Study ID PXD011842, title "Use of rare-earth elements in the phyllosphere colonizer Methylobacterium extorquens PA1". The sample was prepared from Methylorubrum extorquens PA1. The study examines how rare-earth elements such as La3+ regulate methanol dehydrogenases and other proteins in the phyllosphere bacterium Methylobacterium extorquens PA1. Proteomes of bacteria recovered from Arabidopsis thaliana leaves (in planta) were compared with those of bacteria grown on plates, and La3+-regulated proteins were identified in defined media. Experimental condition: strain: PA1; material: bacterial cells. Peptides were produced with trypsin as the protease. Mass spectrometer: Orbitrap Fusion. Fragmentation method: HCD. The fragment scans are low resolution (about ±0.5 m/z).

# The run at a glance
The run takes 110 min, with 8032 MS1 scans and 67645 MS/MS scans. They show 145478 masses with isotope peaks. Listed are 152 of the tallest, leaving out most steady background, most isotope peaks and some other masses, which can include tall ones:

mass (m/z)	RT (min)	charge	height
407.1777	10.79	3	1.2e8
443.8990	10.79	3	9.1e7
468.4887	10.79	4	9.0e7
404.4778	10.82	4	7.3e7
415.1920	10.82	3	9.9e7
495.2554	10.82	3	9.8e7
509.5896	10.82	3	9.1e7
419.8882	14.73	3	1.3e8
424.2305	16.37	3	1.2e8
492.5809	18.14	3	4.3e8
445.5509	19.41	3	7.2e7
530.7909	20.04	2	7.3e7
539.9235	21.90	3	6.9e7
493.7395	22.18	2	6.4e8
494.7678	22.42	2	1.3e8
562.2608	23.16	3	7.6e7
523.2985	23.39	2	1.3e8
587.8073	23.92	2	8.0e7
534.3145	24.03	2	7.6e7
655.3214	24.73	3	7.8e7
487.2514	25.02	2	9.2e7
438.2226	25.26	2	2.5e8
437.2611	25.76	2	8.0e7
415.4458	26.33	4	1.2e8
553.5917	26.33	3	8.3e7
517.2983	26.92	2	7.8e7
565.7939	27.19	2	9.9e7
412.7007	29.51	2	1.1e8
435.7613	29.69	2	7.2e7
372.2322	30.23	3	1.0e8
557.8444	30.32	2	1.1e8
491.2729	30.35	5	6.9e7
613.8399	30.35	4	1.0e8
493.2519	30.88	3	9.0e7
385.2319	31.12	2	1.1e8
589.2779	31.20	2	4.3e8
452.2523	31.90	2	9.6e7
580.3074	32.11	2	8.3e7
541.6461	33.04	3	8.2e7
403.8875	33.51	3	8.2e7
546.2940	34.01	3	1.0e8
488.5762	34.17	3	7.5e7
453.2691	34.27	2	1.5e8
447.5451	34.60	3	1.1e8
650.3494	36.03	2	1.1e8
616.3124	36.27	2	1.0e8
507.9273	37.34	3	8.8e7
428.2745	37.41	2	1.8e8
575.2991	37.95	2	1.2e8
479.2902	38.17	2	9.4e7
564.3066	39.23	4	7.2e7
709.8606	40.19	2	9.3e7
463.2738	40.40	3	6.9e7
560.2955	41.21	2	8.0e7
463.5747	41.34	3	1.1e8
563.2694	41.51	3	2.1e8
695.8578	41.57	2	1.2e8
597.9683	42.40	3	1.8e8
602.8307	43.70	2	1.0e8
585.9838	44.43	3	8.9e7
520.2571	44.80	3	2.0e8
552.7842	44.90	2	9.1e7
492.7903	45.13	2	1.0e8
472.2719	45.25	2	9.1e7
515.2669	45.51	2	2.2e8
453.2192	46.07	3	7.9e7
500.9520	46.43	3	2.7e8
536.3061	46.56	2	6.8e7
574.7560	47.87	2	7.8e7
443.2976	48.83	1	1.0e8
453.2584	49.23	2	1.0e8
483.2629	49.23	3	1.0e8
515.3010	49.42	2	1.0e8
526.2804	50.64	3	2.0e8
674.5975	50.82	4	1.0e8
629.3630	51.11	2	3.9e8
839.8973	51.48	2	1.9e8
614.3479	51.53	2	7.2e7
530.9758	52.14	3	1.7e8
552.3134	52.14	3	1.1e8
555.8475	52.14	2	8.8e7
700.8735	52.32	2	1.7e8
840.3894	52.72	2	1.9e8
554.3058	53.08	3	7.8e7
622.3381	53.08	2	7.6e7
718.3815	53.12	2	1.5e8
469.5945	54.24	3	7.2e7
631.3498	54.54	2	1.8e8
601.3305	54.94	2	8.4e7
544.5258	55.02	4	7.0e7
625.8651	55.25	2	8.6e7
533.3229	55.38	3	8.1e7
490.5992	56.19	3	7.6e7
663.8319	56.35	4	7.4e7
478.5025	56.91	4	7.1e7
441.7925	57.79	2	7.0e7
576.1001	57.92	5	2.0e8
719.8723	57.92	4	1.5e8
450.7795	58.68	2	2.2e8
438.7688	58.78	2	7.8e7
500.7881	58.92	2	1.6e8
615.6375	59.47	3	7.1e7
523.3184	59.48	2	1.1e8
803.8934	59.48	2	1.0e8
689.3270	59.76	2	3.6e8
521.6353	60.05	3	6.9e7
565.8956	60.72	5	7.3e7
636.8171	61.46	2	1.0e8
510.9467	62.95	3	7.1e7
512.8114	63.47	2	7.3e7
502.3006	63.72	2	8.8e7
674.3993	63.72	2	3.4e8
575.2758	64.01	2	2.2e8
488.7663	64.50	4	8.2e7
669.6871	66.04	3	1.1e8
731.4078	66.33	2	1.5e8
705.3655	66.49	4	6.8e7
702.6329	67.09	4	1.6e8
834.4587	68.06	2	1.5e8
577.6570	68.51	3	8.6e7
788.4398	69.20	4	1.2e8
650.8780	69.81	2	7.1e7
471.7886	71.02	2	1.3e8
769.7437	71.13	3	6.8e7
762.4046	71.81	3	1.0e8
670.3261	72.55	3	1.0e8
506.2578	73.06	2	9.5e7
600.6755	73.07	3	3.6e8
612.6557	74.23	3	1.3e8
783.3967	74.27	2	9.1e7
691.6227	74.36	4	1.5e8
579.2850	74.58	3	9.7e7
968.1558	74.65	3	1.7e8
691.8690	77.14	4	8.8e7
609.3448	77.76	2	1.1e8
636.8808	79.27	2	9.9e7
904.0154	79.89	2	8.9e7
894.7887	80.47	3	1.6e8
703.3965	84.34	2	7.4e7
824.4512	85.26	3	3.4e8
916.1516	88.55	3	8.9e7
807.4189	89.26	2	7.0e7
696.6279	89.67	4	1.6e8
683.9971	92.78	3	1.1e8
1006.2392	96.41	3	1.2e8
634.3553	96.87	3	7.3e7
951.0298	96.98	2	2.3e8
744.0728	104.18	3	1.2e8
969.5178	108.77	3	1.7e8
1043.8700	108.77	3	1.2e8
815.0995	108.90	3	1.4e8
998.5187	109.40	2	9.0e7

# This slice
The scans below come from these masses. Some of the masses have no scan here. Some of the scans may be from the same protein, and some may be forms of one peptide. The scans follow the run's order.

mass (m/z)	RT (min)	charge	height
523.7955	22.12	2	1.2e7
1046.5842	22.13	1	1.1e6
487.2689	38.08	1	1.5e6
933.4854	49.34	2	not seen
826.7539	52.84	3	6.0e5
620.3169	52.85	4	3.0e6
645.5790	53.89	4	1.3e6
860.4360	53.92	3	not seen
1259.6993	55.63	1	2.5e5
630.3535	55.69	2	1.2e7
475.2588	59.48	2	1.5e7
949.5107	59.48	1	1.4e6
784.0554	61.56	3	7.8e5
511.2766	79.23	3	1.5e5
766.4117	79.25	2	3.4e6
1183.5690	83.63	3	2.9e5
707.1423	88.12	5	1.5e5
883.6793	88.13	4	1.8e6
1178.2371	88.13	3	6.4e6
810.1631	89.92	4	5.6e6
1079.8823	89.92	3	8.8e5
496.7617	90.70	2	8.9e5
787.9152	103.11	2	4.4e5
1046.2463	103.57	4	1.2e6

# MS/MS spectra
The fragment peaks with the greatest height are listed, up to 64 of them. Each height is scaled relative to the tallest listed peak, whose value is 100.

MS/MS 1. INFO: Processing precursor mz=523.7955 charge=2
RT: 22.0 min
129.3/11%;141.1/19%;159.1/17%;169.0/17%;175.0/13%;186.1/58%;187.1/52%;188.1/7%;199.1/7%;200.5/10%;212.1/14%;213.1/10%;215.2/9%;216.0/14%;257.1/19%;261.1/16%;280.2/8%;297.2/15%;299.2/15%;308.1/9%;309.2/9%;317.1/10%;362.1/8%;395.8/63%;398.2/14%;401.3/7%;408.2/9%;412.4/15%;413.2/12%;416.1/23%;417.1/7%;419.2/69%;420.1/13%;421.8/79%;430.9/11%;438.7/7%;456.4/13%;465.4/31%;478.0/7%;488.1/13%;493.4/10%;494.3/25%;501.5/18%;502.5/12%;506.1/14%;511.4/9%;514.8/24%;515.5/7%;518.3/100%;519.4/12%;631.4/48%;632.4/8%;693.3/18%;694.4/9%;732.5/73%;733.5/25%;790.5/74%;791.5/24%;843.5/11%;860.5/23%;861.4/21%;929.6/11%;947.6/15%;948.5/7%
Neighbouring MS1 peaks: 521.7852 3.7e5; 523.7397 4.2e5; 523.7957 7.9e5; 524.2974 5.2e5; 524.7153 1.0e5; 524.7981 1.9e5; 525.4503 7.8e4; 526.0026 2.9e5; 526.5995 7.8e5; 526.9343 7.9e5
Assigned peaks: a2 (159.1), b2-H2O (169.0), y2-H2O (186.1), y3 (261.1), b3-H2O (297.2), y4 (362.1), b4-H2O (398.2), y5-H2O (401.3), b4 (416.1), b4 M+1 (417.1), y5 (419.2), y5 M+1 (420.1), y9++ (430.9), y10-H2O++ (465.4), b5-H2O (511.4), p-H2O++ (514.8), p-NH3++ (515.5), y6 (518.3), y6 M+1 (519.4), y7 (631.4), y7 M+1 (632.4), y8 (732.5), y8 M+1 (733.5), b9 (843.5), y9 (860.5), y10 (947.6), y10 M+1 (948.5)
ID: VSQTIVGTGGK
Confidence in the match: confident
Protein: Aminotransferase (aatA, A0A1P8QV85, Methylorubrum extorquens)

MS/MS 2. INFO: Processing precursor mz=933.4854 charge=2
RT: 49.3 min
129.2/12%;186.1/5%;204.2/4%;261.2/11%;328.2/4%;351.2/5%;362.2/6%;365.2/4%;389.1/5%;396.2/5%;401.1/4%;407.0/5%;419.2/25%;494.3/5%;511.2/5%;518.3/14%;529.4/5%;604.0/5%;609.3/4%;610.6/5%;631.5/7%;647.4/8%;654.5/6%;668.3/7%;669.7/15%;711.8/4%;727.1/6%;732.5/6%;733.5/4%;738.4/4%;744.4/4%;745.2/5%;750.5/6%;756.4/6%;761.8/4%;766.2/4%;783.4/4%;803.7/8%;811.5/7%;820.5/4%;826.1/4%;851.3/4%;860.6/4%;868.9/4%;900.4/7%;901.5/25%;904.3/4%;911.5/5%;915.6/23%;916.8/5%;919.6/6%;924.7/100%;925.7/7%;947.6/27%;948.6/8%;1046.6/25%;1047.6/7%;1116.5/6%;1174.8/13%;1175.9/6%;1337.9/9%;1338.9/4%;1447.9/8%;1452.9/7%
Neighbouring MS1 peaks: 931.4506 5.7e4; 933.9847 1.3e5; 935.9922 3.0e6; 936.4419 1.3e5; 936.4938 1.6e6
Compared with scan 1, this peptide measures about 819.38 Da heavier. The peaks in common include scan 1's y3, y4, y5, y6, y7, y8 and y10.
Assigned peaks: y1-H2O (129.2), y2-H2O (186.1), y2 (204.2), y3 (261.2), y4 (362.2), b4-H2O (396.2), y5 (419.2), b5-H2O (511.2), y6 (518.3), b5 (529.4), y7 (631.5), y13++ (669.7), y14++ (727.1), y8 (732.5), b7 (820.5), b8-H2O (901.5), b8 (919.6), p-H2O++ (924.7), y10 (947.6), y10 M+1 (948.6), y11 (1046.6), y11 M+1 (1047.6), y12 (1174.8), y12 M+1 (1175.9), y13 (1337.9), y13 M+1 (1338.9), b13 (1447.9), y14 (1452.9)
ID: ENGLDYKVSQTIVGTGGK
Confidence in the match: confident
Protein: Aminotransferase (aatA, A0A1P8QV85, Methylorubrum extorquens)

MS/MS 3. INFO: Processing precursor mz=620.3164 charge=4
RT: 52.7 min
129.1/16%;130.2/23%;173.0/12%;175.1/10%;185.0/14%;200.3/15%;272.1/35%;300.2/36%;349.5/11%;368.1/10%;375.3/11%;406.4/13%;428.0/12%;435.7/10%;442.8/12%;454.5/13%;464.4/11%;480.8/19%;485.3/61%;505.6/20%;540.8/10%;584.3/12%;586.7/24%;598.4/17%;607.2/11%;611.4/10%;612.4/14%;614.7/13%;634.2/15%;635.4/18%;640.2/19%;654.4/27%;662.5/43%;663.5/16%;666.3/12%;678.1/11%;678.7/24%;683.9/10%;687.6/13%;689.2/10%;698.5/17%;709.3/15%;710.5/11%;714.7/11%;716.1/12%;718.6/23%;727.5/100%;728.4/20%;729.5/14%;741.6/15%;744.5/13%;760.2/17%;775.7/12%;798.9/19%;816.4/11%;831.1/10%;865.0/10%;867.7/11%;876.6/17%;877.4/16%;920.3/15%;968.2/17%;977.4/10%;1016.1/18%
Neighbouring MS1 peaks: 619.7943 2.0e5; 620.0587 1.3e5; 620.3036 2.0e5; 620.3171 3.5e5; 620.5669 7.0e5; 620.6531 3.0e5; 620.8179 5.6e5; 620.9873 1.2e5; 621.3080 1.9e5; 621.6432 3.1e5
Assigned peaks: a2 (272.1), b2 (300.2), y3 (406.4), y13+++ (485.3), y11++ (635.4), y12++ (678.7), y13++ or b6 (727.5), y16++ (876.6), y17++ (920.3)
ID: WIILNSPSNPSGAAYTRDEMKK
Confidence in the match: confident
Protein: Aminotransferase (aatA, A0A1P8QV85, Methylorubrum extorquens)

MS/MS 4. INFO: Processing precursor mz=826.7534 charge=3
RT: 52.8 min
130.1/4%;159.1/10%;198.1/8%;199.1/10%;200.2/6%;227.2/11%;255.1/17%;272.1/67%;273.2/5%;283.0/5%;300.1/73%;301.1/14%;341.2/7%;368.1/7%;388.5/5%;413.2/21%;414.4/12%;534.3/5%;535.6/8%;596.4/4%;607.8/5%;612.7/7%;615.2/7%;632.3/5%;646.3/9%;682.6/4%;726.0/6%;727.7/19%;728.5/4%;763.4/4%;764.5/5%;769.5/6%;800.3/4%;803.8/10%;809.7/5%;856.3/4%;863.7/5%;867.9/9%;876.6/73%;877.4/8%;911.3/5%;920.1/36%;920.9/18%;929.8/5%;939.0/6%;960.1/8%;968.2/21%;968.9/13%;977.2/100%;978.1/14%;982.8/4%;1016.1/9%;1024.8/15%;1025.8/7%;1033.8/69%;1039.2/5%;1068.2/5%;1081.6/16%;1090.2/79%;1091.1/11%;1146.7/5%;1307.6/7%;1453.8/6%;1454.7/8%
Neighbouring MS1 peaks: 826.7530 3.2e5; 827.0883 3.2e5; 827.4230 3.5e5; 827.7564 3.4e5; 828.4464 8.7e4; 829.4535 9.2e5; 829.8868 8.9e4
Same neutral mass as scan 3, in a different charge state and at about the same time. Shared peaks include scan 3's b2, y16++ and y17++.
Assigned peaks: y1-NH3 (130.1), imm(W) (159.1), a2 (272.1), b2 (300.1), b3 (413.2), y4 or y8++ (535.6), b11-H2O++ (596.4), y5-H2O (632.3), y13++ (727.7), y16-NH3++ or y16-H2O++ (867.9), y16++ (876.6), y17++ (920.1), y18-H2O++ (968.2), y18++ (977.2), y19-H2O++ or y19-NH3++ (1024.8), y19++ (1033.8), y20++ (1090.2), y21++ (1146.7), y13 (1453.8)
ID: WIILNSPSNPSGAAYTRDEMKK
Confidence in the match: probable
Protein: Aminotransferase (aatA, A0A1P8QV85, Methylorubrum extorquens)

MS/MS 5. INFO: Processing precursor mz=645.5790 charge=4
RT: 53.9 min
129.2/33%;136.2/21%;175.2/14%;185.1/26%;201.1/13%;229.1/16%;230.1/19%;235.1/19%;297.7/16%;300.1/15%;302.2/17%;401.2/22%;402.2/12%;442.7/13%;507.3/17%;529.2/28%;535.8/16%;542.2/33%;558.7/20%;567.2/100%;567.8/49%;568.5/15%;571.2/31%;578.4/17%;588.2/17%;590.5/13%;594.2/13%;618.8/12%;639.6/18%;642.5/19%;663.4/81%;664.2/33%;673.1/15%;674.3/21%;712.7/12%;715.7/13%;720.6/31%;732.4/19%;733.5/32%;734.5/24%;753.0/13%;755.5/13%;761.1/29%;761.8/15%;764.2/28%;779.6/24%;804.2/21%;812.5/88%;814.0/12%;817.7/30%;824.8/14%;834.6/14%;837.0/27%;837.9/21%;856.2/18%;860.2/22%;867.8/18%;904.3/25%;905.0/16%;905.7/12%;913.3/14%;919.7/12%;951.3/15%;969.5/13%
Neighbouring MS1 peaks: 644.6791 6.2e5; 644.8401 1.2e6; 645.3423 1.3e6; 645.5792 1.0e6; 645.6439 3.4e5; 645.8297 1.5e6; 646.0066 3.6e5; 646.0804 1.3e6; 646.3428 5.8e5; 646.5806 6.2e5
Assigned peaks: y1-H2O (129.2), imm(Y) (136.2), b2 (230.1), b4 (529.2), y15+++ (542.2), b5 (642.5), y12++ (663.4), y13++ (720.6), b6 (755.5), y14++ (764.2), y6 (779.6), y15++ (812.5), y16++ (856.2), y18++ (969.5)
ID: TKWIILNSPSNPSGAAYTRDEMK
Confidence in the match: confident
Protein: Aminotransferase (aatA, A0A1P8QV85, Methylorubrum extorquens)

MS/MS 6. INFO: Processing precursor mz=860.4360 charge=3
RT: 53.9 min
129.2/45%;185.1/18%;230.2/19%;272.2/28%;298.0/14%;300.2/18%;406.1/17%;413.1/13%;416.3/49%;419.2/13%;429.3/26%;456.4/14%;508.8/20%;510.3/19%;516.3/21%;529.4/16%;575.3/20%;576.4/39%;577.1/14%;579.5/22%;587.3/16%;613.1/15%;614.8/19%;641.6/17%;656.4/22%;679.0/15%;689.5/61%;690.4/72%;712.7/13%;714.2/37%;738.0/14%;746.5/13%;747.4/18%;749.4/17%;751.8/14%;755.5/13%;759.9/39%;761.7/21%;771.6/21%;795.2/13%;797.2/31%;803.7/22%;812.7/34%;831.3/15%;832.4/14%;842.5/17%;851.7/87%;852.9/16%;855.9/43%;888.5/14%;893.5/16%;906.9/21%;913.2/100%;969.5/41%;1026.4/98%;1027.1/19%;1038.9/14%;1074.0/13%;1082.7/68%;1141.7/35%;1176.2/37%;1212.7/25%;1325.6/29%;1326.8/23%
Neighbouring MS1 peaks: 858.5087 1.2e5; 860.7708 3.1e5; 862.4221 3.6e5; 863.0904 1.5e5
The same neutral mass as scan 5, at another charge and at about the same time. The peaks in common include scan 5's b2, b4, b6, y15++, y16++ and y18++.
Assigned peaks: y1-H2O (129.2), b2 (230.2), b3 (416.3), b4 (529.4), y11++ (614.8), b6 (755.5), y15++ (812.7), y16++ (855.9), y17++ (913.2), y18++ (969.5), y19++ (1026.4), y20++ (1082.7), y10 (1141.7), y12 (1325.6), y12 M+1 (1326.8)
ID: TKWIILNSPSNPSGAAYTRDEMK
Confidence in the match: probable
Protein: Aminotransferase (aatA, A0A1P8QV85, Methylorubrum extorquens)

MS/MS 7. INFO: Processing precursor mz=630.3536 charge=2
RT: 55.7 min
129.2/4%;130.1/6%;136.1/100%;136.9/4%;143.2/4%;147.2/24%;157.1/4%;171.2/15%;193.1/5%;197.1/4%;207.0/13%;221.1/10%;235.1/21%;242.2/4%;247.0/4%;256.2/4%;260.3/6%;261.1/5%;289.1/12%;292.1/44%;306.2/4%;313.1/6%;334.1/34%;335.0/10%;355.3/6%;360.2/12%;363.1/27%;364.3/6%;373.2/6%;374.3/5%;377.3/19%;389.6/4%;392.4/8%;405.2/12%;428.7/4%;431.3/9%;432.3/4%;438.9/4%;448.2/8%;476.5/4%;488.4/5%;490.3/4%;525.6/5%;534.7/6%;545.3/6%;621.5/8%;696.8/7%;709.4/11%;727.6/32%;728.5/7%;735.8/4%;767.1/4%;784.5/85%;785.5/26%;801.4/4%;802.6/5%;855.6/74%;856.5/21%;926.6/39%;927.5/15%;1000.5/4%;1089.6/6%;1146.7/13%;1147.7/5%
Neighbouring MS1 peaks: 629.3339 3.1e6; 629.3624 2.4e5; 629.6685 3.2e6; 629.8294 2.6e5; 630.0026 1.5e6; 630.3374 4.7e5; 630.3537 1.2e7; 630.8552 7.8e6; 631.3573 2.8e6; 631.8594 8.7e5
Assigned peaks: y1-H2O (129.2), y1-NH3 (130.1), imm(Y) (136.1), a2 (143.2), y1 (147.2), b2 (171.2), y2-H2O (242.2), y2 (260.3), a3 (306.2), b3 (334.1), y3 (373.2), a4 (377.3), b4 (405.2), a5 (448.2), p-H2O++ (621.5), y6 (727.6), y6 M+1 (728.5), y7 (784.5), y7 M+1 (785.5), y8 (855.6), y8 M+1 (856.5), y9 (926.6), y9 M+1 (927.5), b10 (1000.5), y10 (1089.6), y11 (1146.7), y11 M+1 (1147.7)
ID: IGYAAGPEQLIK
Confidence in the match: confident
Protein: Aminotransferase (aatA, A0A1P8QV85, Methylorubrum extorquens)

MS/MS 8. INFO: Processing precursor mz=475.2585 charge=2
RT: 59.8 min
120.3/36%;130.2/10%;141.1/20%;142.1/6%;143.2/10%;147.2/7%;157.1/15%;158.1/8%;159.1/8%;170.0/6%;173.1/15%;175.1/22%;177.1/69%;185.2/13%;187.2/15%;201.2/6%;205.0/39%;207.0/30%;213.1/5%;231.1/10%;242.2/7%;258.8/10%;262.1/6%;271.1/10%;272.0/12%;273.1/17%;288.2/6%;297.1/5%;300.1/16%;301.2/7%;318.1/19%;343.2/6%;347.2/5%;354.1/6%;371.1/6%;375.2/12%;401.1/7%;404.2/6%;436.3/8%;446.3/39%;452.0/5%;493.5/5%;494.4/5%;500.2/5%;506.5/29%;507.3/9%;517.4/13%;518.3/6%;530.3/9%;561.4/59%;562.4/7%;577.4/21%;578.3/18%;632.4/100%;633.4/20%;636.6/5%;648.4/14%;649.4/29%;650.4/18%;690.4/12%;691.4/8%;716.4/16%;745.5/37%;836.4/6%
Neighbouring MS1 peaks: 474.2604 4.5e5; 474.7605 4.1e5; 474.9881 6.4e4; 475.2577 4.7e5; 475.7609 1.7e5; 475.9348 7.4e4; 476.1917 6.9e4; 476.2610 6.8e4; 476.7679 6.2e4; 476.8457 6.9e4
Assigned peaks: imm(F) (120.3), y1-H2O (157.1), y1 (175.1), a2 (177.1), b2-H2O (187.2), b2 (205.0), y2 (262.1), b3-H2O (300.1), b3 (318.1), y3 (375.2), y4 (446.3), y5 (561.4), y5 M+1 (562.4), y6 (632.4), y6 M+1 (633.4), y7 (745.5)
ID: GFLADALSR
Confidence in the match: confident
Protein: Aminotransferase (aatA, A0A1P8QV85, Methylorubrum extorquens)

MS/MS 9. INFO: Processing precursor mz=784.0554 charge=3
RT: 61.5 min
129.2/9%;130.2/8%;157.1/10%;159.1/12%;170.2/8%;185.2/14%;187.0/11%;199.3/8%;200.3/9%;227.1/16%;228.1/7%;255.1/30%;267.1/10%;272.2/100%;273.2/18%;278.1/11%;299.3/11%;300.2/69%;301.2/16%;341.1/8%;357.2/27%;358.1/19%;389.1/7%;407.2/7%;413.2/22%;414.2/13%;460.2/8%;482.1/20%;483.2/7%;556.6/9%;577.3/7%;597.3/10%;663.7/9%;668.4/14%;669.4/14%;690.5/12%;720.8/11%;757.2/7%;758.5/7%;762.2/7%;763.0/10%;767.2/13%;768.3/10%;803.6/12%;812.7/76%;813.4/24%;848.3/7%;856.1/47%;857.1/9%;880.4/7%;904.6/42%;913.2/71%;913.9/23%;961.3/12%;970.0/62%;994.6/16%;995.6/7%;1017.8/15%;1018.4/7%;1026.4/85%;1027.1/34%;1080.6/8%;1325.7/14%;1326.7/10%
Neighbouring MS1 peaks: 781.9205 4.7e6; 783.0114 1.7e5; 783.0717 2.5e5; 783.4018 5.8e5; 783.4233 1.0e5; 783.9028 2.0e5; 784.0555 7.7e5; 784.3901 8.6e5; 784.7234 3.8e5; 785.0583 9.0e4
Compared with scan 3, this peptide measures about 128.09 Da lighter. The peaks in common include scan 3's b2. Shifted by that mass, divided by the ion's charge: scan 3's y3 to 278.1 (y2 here), y16++ to 812.7 (y15++ here), y17++ to 856.1 (y16++ here).
Assigned peaks: y1-H2O (129.2), imm(W) (159.1), a2 (272.2), y2 (278.1), b2 (300.2), y3-H2O (389.1), y3 (407.2), b3 (413.2), y12++ (663.7), y13++ (720.8), y6-NH3 (762.2), y15-H2O++ (803.6), y15++ (812.7), y16++ (856.1), y17++ (913.2), y19++ (1026.4), y12 (1325.7), y12 M+1 (1326.7)
ID: WIILNSPSNPSGAAYTRDEMK
Confidence in the match: probable
Protein: Aminotransferase (aatA, A0A1P8QV85, Methylorubrum extorquens)

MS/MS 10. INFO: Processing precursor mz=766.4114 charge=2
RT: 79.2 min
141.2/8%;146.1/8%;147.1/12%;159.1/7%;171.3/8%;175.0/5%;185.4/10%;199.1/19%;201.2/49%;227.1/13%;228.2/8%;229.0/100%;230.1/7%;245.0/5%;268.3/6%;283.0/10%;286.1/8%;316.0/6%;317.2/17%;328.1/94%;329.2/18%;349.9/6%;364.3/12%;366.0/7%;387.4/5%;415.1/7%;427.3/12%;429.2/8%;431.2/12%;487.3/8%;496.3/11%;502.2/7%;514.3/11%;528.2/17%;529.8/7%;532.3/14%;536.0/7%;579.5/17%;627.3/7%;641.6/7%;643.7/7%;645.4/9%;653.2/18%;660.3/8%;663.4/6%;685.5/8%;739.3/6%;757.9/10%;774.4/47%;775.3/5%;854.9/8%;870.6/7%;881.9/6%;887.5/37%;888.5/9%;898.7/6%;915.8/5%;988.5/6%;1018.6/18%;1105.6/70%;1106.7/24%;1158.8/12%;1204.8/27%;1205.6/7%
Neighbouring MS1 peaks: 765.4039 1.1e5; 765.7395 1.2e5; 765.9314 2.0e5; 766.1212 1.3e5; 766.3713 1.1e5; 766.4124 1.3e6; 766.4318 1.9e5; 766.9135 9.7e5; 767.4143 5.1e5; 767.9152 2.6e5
Assigned peaks: y1 (147.1), a2 (201.2), b2 (229.0), y3 (317.2), b3 (328.1), b4 (427.3), y4 (431.2), b5-H2O (496.3), b5 (514.3), y5 (532.3), b6-H2O (627.3), b6 (645.4), y6 (660.3), y7 (774.4), y7 M+1 (775.3), y8-NH3 (870.6), y8 (887.5), y8 M+1 (888.5), y9 (1018.6), y10 (1105.6), y10 M+1 (1106.7), y11 (1204.8), y11 M+1 (1205.6)
ID: DLVVSMLNQTNGLK
Confidence in the match: confident
Protein: Aminotransferase (aatA, A0A1P8QV85, Methylorubrum extorquens)

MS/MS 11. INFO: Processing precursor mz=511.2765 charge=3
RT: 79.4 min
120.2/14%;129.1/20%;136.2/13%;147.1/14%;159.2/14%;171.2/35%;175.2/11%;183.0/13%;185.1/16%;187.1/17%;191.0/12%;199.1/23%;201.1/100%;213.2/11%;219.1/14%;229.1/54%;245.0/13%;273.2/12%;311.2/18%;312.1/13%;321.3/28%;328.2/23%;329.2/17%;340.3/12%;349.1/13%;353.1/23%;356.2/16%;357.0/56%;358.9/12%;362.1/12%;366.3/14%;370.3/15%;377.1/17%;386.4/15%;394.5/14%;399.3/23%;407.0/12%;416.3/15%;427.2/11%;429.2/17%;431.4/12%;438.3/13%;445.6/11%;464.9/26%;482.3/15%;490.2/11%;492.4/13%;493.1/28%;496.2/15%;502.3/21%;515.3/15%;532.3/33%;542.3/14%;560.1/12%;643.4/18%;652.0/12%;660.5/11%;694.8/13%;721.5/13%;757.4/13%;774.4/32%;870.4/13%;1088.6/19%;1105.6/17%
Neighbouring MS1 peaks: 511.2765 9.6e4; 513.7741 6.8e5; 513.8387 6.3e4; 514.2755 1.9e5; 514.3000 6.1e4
The same neutral mass as scan 10, at another charge and at about the same time. Shared peaks include that scan's b2, b3, b4, y1, y5, y6, y7 and y10.
Assigned peaks: y1-H2O (129.1), y1 (147.1), y3++ (159.2), a2 (201.1), b2 (229.1), b3 (328.2), a4 (399.3), b4 (427.2), y5-NH3 (515.3), y5 (532.3), b10-H2O++ (542.3), y6 (660.5), y7-NH3 (757.4), y7 (774.4), y8-NH3 (870.4), y10 (1105.6)
ID: DLVVSMLNQTNGLK
Confidence in the match: confident
Protein: Aminotransferase (aatA, A0A1P8QV85, Methylorubrum extorquens)

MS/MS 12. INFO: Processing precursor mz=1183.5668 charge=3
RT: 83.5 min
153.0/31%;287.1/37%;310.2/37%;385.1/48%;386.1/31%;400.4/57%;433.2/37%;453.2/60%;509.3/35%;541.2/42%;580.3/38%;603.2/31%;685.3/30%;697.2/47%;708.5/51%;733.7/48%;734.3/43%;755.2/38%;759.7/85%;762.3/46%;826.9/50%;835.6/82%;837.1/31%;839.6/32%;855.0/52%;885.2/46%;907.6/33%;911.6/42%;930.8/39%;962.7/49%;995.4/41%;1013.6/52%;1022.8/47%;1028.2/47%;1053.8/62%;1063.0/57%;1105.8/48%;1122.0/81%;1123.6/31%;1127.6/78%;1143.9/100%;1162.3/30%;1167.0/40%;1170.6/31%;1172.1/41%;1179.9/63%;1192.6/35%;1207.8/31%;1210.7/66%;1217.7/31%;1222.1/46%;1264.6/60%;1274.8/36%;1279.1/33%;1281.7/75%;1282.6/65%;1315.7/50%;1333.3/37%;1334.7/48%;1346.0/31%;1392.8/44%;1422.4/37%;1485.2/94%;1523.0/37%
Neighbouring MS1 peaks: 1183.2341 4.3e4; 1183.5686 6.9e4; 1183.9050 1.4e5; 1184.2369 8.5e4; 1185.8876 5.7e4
Assigned peaks: b5 (580.3), b6 (708.5), y8 (911.6), y20++ (1063.0), y11 (1210.7), y25++ (1264.6), y12 (1281.7), y12 M+1 (1282.6), y27++ (1392.8), y29++ (1485.2), y15 (1523.0)
ID: AM[+15.9949]DFVQGQQTSGASSISQ[+0.9840]WAAVAALDGTQEHLAR
Confidence in the match: unlikely
Lower-ranked matches: AM[+15.9949]DFVQGQQTSGASSISQWAAVAALDGTQEHLAR via the M+1 peak [unlikely]; AM[+15.9949]DFVQGQQ[+0.9840]TSGASSISQWAAVAALDGTQEHLAR [unlikely]; AM[+15.9949]DFVQGQ[+0.9840]QTSGASSISQWAAVAALDGTQEHLAR [unlikely]
Protein: Aminotransferase (aatA, A0A1P8QV85, Methylorubrum extorquens), if the peptide is right

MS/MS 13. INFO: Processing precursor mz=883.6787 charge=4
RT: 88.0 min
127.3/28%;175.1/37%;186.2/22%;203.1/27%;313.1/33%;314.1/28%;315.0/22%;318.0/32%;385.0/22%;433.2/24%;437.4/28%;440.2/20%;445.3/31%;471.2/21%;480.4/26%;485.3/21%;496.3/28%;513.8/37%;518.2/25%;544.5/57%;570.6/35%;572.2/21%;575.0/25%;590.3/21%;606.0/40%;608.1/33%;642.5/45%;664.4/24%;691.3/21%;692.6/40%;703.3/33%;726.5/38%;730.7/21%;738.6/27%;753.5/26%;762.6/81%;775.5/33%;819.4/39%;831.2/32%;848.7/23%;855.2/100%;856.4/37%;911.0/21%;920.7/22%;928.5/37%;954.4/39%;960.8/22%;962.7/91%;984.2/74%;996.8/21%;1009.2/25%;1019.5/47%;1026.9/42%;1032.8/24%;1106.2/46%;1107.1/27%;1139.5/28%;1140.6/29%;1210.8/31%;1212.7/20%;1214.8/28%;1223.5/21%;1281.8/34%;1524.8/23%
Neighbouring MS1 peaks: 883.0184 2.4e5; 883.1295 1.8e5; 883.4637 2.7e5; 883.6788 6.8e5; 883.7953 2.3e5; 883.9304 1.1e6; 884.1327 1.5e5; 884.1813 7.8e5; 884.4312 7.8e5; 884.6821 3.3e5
Assigned peaks: y1 (175.1), b2 (203.1), y5++ (313.1), b3 (318.0), y4 (496.3), y9++ (513.8), y10++ (570.6), y11++ (606.0), y18+++ (642.5), a6 (664.4), b6 (692.6), y14++ (726.5), y6 (753.5), b17++ (848.7), y16++ (855.2), y18++ (962.7), b19-H2O++ (996.8), y19++ (1019.5), y21++ (1106.2), y10 (1139.5), y11 (1210.8), y12 (1281.8)
ID: AMDFVQGQQTSGASSISQWAAVAALDGTQEHLAR
Confidence in the match: confident
Protein: Aminotransferase (aatA, A0A1P8QV85, Methylorubrum extorquens)

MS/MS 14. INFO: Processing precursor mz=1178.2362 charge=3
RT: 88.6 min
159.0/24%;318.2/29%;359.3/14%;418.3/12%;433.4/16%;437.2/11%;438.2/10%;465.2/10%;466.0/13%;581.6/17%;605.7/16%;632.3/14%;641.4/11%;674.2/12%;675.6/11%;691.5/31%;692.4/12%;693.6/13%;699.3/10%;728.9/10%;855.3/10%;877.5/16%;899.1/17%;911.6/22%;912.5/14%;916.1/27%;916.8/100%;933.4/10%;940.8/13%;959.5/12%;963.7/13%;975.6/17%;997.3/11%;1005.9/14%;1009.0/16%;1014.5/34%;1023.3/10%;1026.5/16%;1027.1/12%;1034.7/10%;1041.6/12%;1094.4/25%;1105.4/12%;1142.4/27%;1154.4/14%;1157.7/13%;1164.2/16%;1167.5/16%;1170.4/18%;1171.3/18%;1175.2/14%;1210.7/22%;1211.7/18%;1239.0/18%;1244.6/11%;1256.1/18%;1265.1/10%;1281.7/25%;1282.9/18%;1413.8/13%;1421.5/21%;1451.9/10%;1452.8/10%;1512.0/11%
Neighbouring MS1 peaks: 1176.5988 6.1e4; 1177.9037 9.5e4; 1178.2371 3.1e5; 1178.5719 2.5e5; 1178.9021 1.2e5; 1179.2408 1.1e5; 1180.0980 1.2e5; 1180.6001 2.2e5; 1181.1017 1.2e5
Assigned peaks: imm(W) (159.0), b3 (318.2), y3 (359.3), a4 (437.2), b4 (465.2), b8 (877.5), y8 (911.6), y30+++ (1023.3), y9 (1026.5), y33+++ (1154.4), y23++ (1170.4), y11 (1210.7), y11 M+1 (1211.7), y12 (1281.7), y14 (1451.9), y14 M+1 (1452.8)
ID: AMDFVQGQQTSGASSISQWAAVAALDGTQEHLAR via the M+1 peak
Confidence in the match: likely
Lower-ranked matches: AMDFVQGQQTSGASSISQ[+0.9840]WAAVAALDGTQEHLAR [unlikely]
Protein: Aminotransferase (aatA, A0A1P8QV85, Methylorubrum extorquens)

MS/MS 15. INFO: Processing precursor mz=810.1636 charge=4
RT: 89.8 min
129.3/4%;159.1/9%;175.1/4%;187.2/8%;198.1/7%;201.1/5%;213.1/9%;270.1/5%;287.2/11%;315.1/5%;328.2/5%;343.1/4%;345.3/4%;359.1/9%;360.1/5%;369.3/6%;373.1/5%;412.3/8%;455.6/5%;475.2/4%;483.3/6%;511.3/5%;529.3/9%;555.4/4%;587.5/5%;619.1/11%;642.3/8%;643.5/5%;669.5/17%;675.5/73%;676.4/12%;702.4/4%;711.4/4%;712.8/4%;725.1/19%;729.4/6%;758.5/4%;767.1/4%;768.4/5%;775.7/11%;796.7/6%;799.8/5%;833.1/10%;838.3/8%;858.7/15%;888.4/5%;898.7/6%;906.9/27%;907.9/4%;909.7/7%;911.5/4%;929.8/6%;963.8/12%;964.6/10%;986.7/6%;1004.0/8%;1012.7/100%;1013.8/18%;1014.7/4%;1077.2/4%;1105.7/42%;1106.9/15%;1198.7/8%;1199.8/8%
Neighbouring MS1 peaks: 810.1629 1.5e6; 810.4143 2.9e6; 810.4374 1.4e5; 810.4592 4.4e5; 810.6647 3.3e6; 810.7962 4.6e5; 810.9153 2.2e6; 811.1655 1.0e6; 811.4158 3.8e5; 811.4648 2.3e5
Assigned peaks: b2 (159.1), y1 (175.1), b3-H2O (198.1), a4 (287.2), b4 (315.1), y3 (359.1), b6-H2O (511.3), b6 (529.3), y5 (587.5), y11++ (619.1), b7 (642.3), y18+++ (675.5), y13++ (725.1), y14++ (775.7), y15++ (833.1), y8 (858.7), y16++ (906.9), b10-H2O (911.5), y17++ (963.8), y9 (986.7), y18++ (1012.7), y19++ (1077.2), y20++ (1105.7), y22++ (1198.7)
ID: ASGVDVISLSVGEPDFDTPDHIKEAAIDAIR
Confidence in the match: confident
Protein: Aminotransferase (aatA, A0A1P8QV85, Methylorubrum extorquens)

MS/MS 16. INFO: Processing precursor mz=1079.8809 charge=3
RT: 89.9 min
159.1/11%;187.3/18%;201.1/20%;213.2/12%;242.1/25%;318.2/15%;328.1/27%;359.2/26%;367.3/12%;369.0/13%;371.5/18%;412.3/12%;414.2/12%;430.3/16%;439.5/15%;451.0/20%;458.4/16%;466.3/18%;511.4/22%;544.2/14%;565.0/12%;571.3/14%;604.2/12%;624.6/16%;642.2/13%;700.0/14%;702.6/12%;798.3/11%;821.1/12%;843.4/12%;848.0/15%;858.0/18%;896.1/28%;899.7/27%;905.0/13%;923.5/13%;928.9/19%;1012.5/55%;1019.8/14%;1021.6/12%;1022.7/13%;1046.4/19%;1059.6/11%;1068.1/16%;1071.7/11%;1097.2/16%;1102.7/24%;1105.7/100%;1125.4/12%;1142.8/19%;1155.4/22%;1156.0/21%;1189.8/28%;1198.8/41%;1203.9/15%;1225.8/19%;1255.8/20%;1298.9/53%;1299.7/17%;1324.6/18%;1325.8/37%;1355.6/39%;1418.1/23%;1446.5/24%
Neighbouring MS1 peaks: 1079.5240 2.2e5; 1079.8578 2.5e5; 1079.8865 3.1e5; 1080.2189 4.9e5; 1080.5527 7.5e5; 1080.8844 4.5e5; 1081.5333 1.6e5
Same neutral mass as scan 15, at another charge and at about the same time. The peaks in common include scan 15's b2, b7, y3, y18++, y20++ and y22++.
Assigned peaks: b2 (159.1), y3 (359.2), b5 (430.3), b7 (642.2), y18++ (1012.5), y20++ (1105.7), y21++ (1155.4), y22++ (1198.8), y24++ (1298.9), b26++ (1325.8), y25++ (1355.6)
ID: ASGVDVISLSVGEPDFDTPDHIKEAAIDAIR
Confidence in the match: probable
Protein: Aminotransferase (aatA, A0A1P8QV85, Methylorubrum extorquens)

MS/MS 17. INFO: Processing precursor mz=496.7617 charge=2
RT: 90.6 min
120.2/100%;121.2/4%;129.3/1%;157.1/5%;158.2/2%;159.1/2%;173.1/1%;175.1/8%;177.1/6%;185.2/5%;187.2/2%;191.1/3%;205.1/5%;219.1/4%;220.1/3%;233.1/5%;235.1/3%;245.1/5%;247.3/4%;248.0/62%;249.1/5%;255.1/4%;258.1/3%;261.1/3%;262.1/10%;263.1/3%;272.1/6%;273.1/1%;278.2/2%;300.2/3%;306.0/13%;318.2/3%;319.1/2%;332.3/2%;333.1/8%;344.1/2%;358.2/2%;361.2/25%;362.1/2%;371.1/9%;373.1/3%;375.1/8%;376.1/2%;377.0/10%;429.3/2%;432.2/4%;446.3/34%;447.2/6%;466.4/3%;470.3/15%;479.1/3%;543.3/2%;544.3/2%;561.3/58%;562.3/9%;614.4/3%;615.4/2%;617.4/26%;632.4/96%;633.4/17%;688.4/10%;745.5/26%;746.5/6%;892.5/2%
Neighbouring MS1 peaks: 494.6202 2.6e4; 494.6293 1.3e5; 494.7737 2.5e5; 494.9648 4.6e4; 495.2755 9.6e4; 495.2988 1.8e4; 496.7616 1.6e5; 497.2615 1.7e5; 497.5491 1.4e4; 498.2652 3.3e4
Compared with scan 8, this peptide measures about 43.01 Da heavier. Recurring here: scan 8's y1, y2, y3, y4, y5, y6 and y7. Shifted by that mass: scan 8's b2 to 248.0, b3 to 361.2.
Assigned peaks: imm(F) (120.2), y1-H2O (157.1), y1 (175.1), y2-NH3 (245.1), b2 (248.0), y2 (262.1), a3 (333.1), b3 (361.2), b3 M+1 (362.1), y3 (375.1), y3 M+1 (376.1), b4 (432.2), y4 (446.3), y4 M+1 (447.2), y5-H2O (543.3), y5 (561.3), y5 M+1 (562.3), y6-H2O (614.4), y6 (632.4), y6 M+1 (633.4), y7 (745.5), y7 M+1 (746.5)
ID: [+43.0058]-GFLADALSR
Confidence in the match: probable
Protein: Aminotransferase (aatA, A0A1P8QV85, Methylorubrum extorquens)

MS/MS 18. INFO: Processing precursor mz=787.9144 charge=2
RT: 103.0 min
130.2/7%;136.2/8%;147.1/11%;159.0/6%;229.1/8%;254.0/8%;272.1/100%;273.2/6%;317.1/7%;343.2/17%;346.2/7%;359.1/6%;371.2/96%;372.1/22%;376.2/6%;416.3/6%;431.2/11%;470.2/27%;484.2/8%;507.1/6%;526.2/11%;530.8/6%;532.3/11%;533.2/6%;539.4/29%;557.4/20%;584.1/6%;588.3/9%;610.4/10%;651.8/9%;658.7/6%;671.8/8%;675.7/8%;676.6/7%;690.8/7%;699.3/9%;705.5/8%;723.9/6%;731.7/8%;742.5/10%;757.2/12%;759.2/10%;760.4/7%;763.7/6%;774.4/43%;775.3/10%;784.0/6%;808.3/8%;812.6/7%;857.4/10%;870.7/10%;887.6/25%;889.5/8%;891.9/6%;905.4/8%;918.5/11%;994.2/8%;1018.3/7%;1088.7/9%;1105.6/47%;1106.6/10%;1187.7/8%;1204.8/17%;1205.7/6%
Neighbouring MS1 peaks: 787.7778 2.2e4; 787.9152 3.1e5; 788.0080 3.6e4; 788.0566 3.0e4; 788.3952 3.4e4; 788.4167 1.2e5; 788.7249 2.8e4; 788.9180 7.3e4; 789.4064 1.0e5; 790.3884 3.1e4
Compared with scan 10, the neutral mass is about 43.01 Da heavier. Shared peaks include that scan's y1, y3, y4, y5, y7, y8, y10 and y11. Moved by the same mass: scan 10's b2 to 272.1, b3 to 371.2, b4 to 470.2, b5 to 557.4.
Assigned peaks: y1-NH3 (130.2), y1 (147.1), b1 (159.0), b2-H2O (254.0), b2 (272.1), y3 (317.1), a3 (343.2), b3 (371.2), b3 M+1 (372.1), y4 (431.2), b4 (470.2), y5 (532.3), b5-H2O (539.4), b5 (557.4), y7 (774.4), y7 M+1 (775.3), y8 (887.6), y10 (1105.6), y10 M+1 (1106.6), y11-NH3 (1187.7), y11 (1204.8), y11 M+1 (1205.7)
ID: [+43.0058]-DLVVSMLNQTNGLK
Confidence in the match: probable
Protein: Aminotransferase (aatA, A0A1P8QV85, Methylorubrum extorquens)

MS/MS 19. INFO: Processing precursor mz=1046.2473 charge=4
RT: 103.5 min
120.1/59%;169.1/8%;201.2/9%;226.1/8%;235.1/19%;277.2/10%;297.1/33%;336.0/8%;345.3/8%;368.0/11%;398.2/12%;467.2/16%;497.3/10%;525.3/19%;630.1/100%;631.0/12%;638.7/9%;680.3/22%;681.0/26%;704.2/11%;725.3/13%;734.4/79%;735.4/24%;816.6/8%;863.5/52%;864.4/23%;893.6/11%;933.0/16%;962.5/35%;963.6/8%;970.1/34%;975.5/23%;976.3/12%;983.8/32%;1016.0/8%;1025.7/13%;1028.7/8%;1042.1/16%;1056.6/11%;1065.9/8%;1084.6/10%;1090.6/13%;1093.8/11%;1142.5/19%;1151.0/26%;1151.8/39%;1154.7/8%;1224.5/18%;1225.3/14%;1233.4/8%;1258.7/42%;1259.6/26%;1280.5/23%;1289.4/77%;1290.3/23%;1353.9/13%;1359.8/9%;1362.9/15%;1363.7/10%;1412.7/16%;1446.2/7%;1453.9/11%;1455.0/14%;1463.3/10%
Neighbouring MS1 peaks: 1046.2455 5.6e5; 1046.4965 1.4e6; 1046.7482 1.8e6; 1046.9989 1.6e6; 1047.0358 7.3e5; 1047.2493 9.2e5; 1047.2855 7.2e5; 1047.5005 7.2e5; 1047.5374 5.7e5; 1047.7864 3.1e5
Assigned peaks: imm(F) (120.1), b2 (235.1), b3-H2O (345.3), y6++ (368.0), y3 (467.2), y11++ (630.1), y12++ (680.3), y6 (734.4), y6 M+1 (735.4), y7 (863.5), y7 M+1 (864.4), b15++ (933.0), y8 (962.5), y8 M+1 (963.6), b16++ (983.8), p-H2O++++ (1042.1), b18-H2O++ (1084.6), y9 (1090.6), b18++ (1093.8), b20++ (1224.5), y11 (1258.7), y11 M+1 (1259.6), b21++ (1289.4), b22-H2O++ (1353.9), y12 (1359.8), b22++ (1362.9), b24-H2O++ (1453.9)
ID: HPQVWVLTDDMYEHLTYGDFEFVTPAQVEPGLYER
Confidence in the match: probable
Protein: Aminotransferase (aatA, A0A1P8QV85, Methylorubrum extorquens)

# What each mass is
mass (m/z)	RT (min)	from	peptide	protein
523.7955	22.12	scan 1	VSQTIVGTGGK	aatA
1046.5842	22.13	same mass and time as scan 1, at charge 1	VSQTIVGTGGK	aatA
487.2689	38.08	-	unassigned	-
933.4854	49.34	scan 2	ENGLDYKVSQTIVGTGGK	aatA
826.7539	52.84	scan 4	WIILNSPSNPSGAAYTRDEMKK	aatA
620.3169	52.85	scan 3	WIILNSPSNPSGAAYTRDEMKK	aatA
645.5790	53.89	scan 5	TKWIILNSPSNPSGAAYTRDEMK	aatA
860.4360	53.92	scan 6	TKWIILNSPSNPSGAAYTRDEMK	aatA
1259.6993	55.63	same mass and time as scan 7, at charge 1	IGYAAGPEQLIK	aatA
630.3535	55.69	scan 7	IGYAAGPEQLIK	aatA
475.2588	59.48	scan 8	GFLADALSR	aatA
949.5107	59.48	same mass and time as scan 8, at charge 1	GFLADALSR	aatA
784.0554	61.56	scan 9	WIILNSPSNPSGAAYTRDEMK	aatA
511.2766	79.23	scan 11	DLVVSMLNQTNGLK	aatA
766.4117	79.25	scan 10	DLVVSMLNQTNGLK	aatA
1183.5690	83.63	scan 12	AM[+15.9949]DFVQGQQTSGASSISQ[+0.9840]WAAVAALDGTQEHLAR (only a guess)	aatA, if the peptide is right
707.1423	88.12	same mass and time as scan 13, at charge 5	AMDFVQGQQTSGASSISQWAAVAALDGTQEHLAR	aatA
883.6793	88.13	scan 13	AMDFVQGQQTSGASSISQWAAVAALDGTQEHLAR	aatA
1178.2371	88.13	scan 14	AMDFVQGQQTSGASSISQWAAVAALDGTQEHLAR via the M+1 peak (modification uncertain)	aatA
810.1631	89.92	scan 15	ASGVDVISLSVGEPDFDTPDHIKEAAIDAIR	aatA
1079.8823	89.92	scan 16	ASGVDVISLSVGEPDFDTPDHIKEAAIDAIR	aatA
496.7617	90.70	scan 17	[+43.0058]-GFLADALSR	aatA
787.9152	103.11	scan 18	[+43.0058]-DLVVSMLNQTNGLK	aatA
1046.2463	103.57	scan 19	HPQVWVLTDDMYEHLTYGDFEFVTPAQVEPGLYER	aatA

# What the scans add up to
- Scans 1, 2, 3, 4, 5, 6, 7, 8, 9, 10, 11, 13, 14, 15, 16, 17, 18 and 19: 11 peptides of Aminotransferase (aatA, A0A1P8QV85, Methylorubrum extorquens). These scans cover residues 2-10, 28-58, 84-101, 165-188, 196-230, 248-293 and 303-316 of its 400 residues. Scan 12 may belong here too.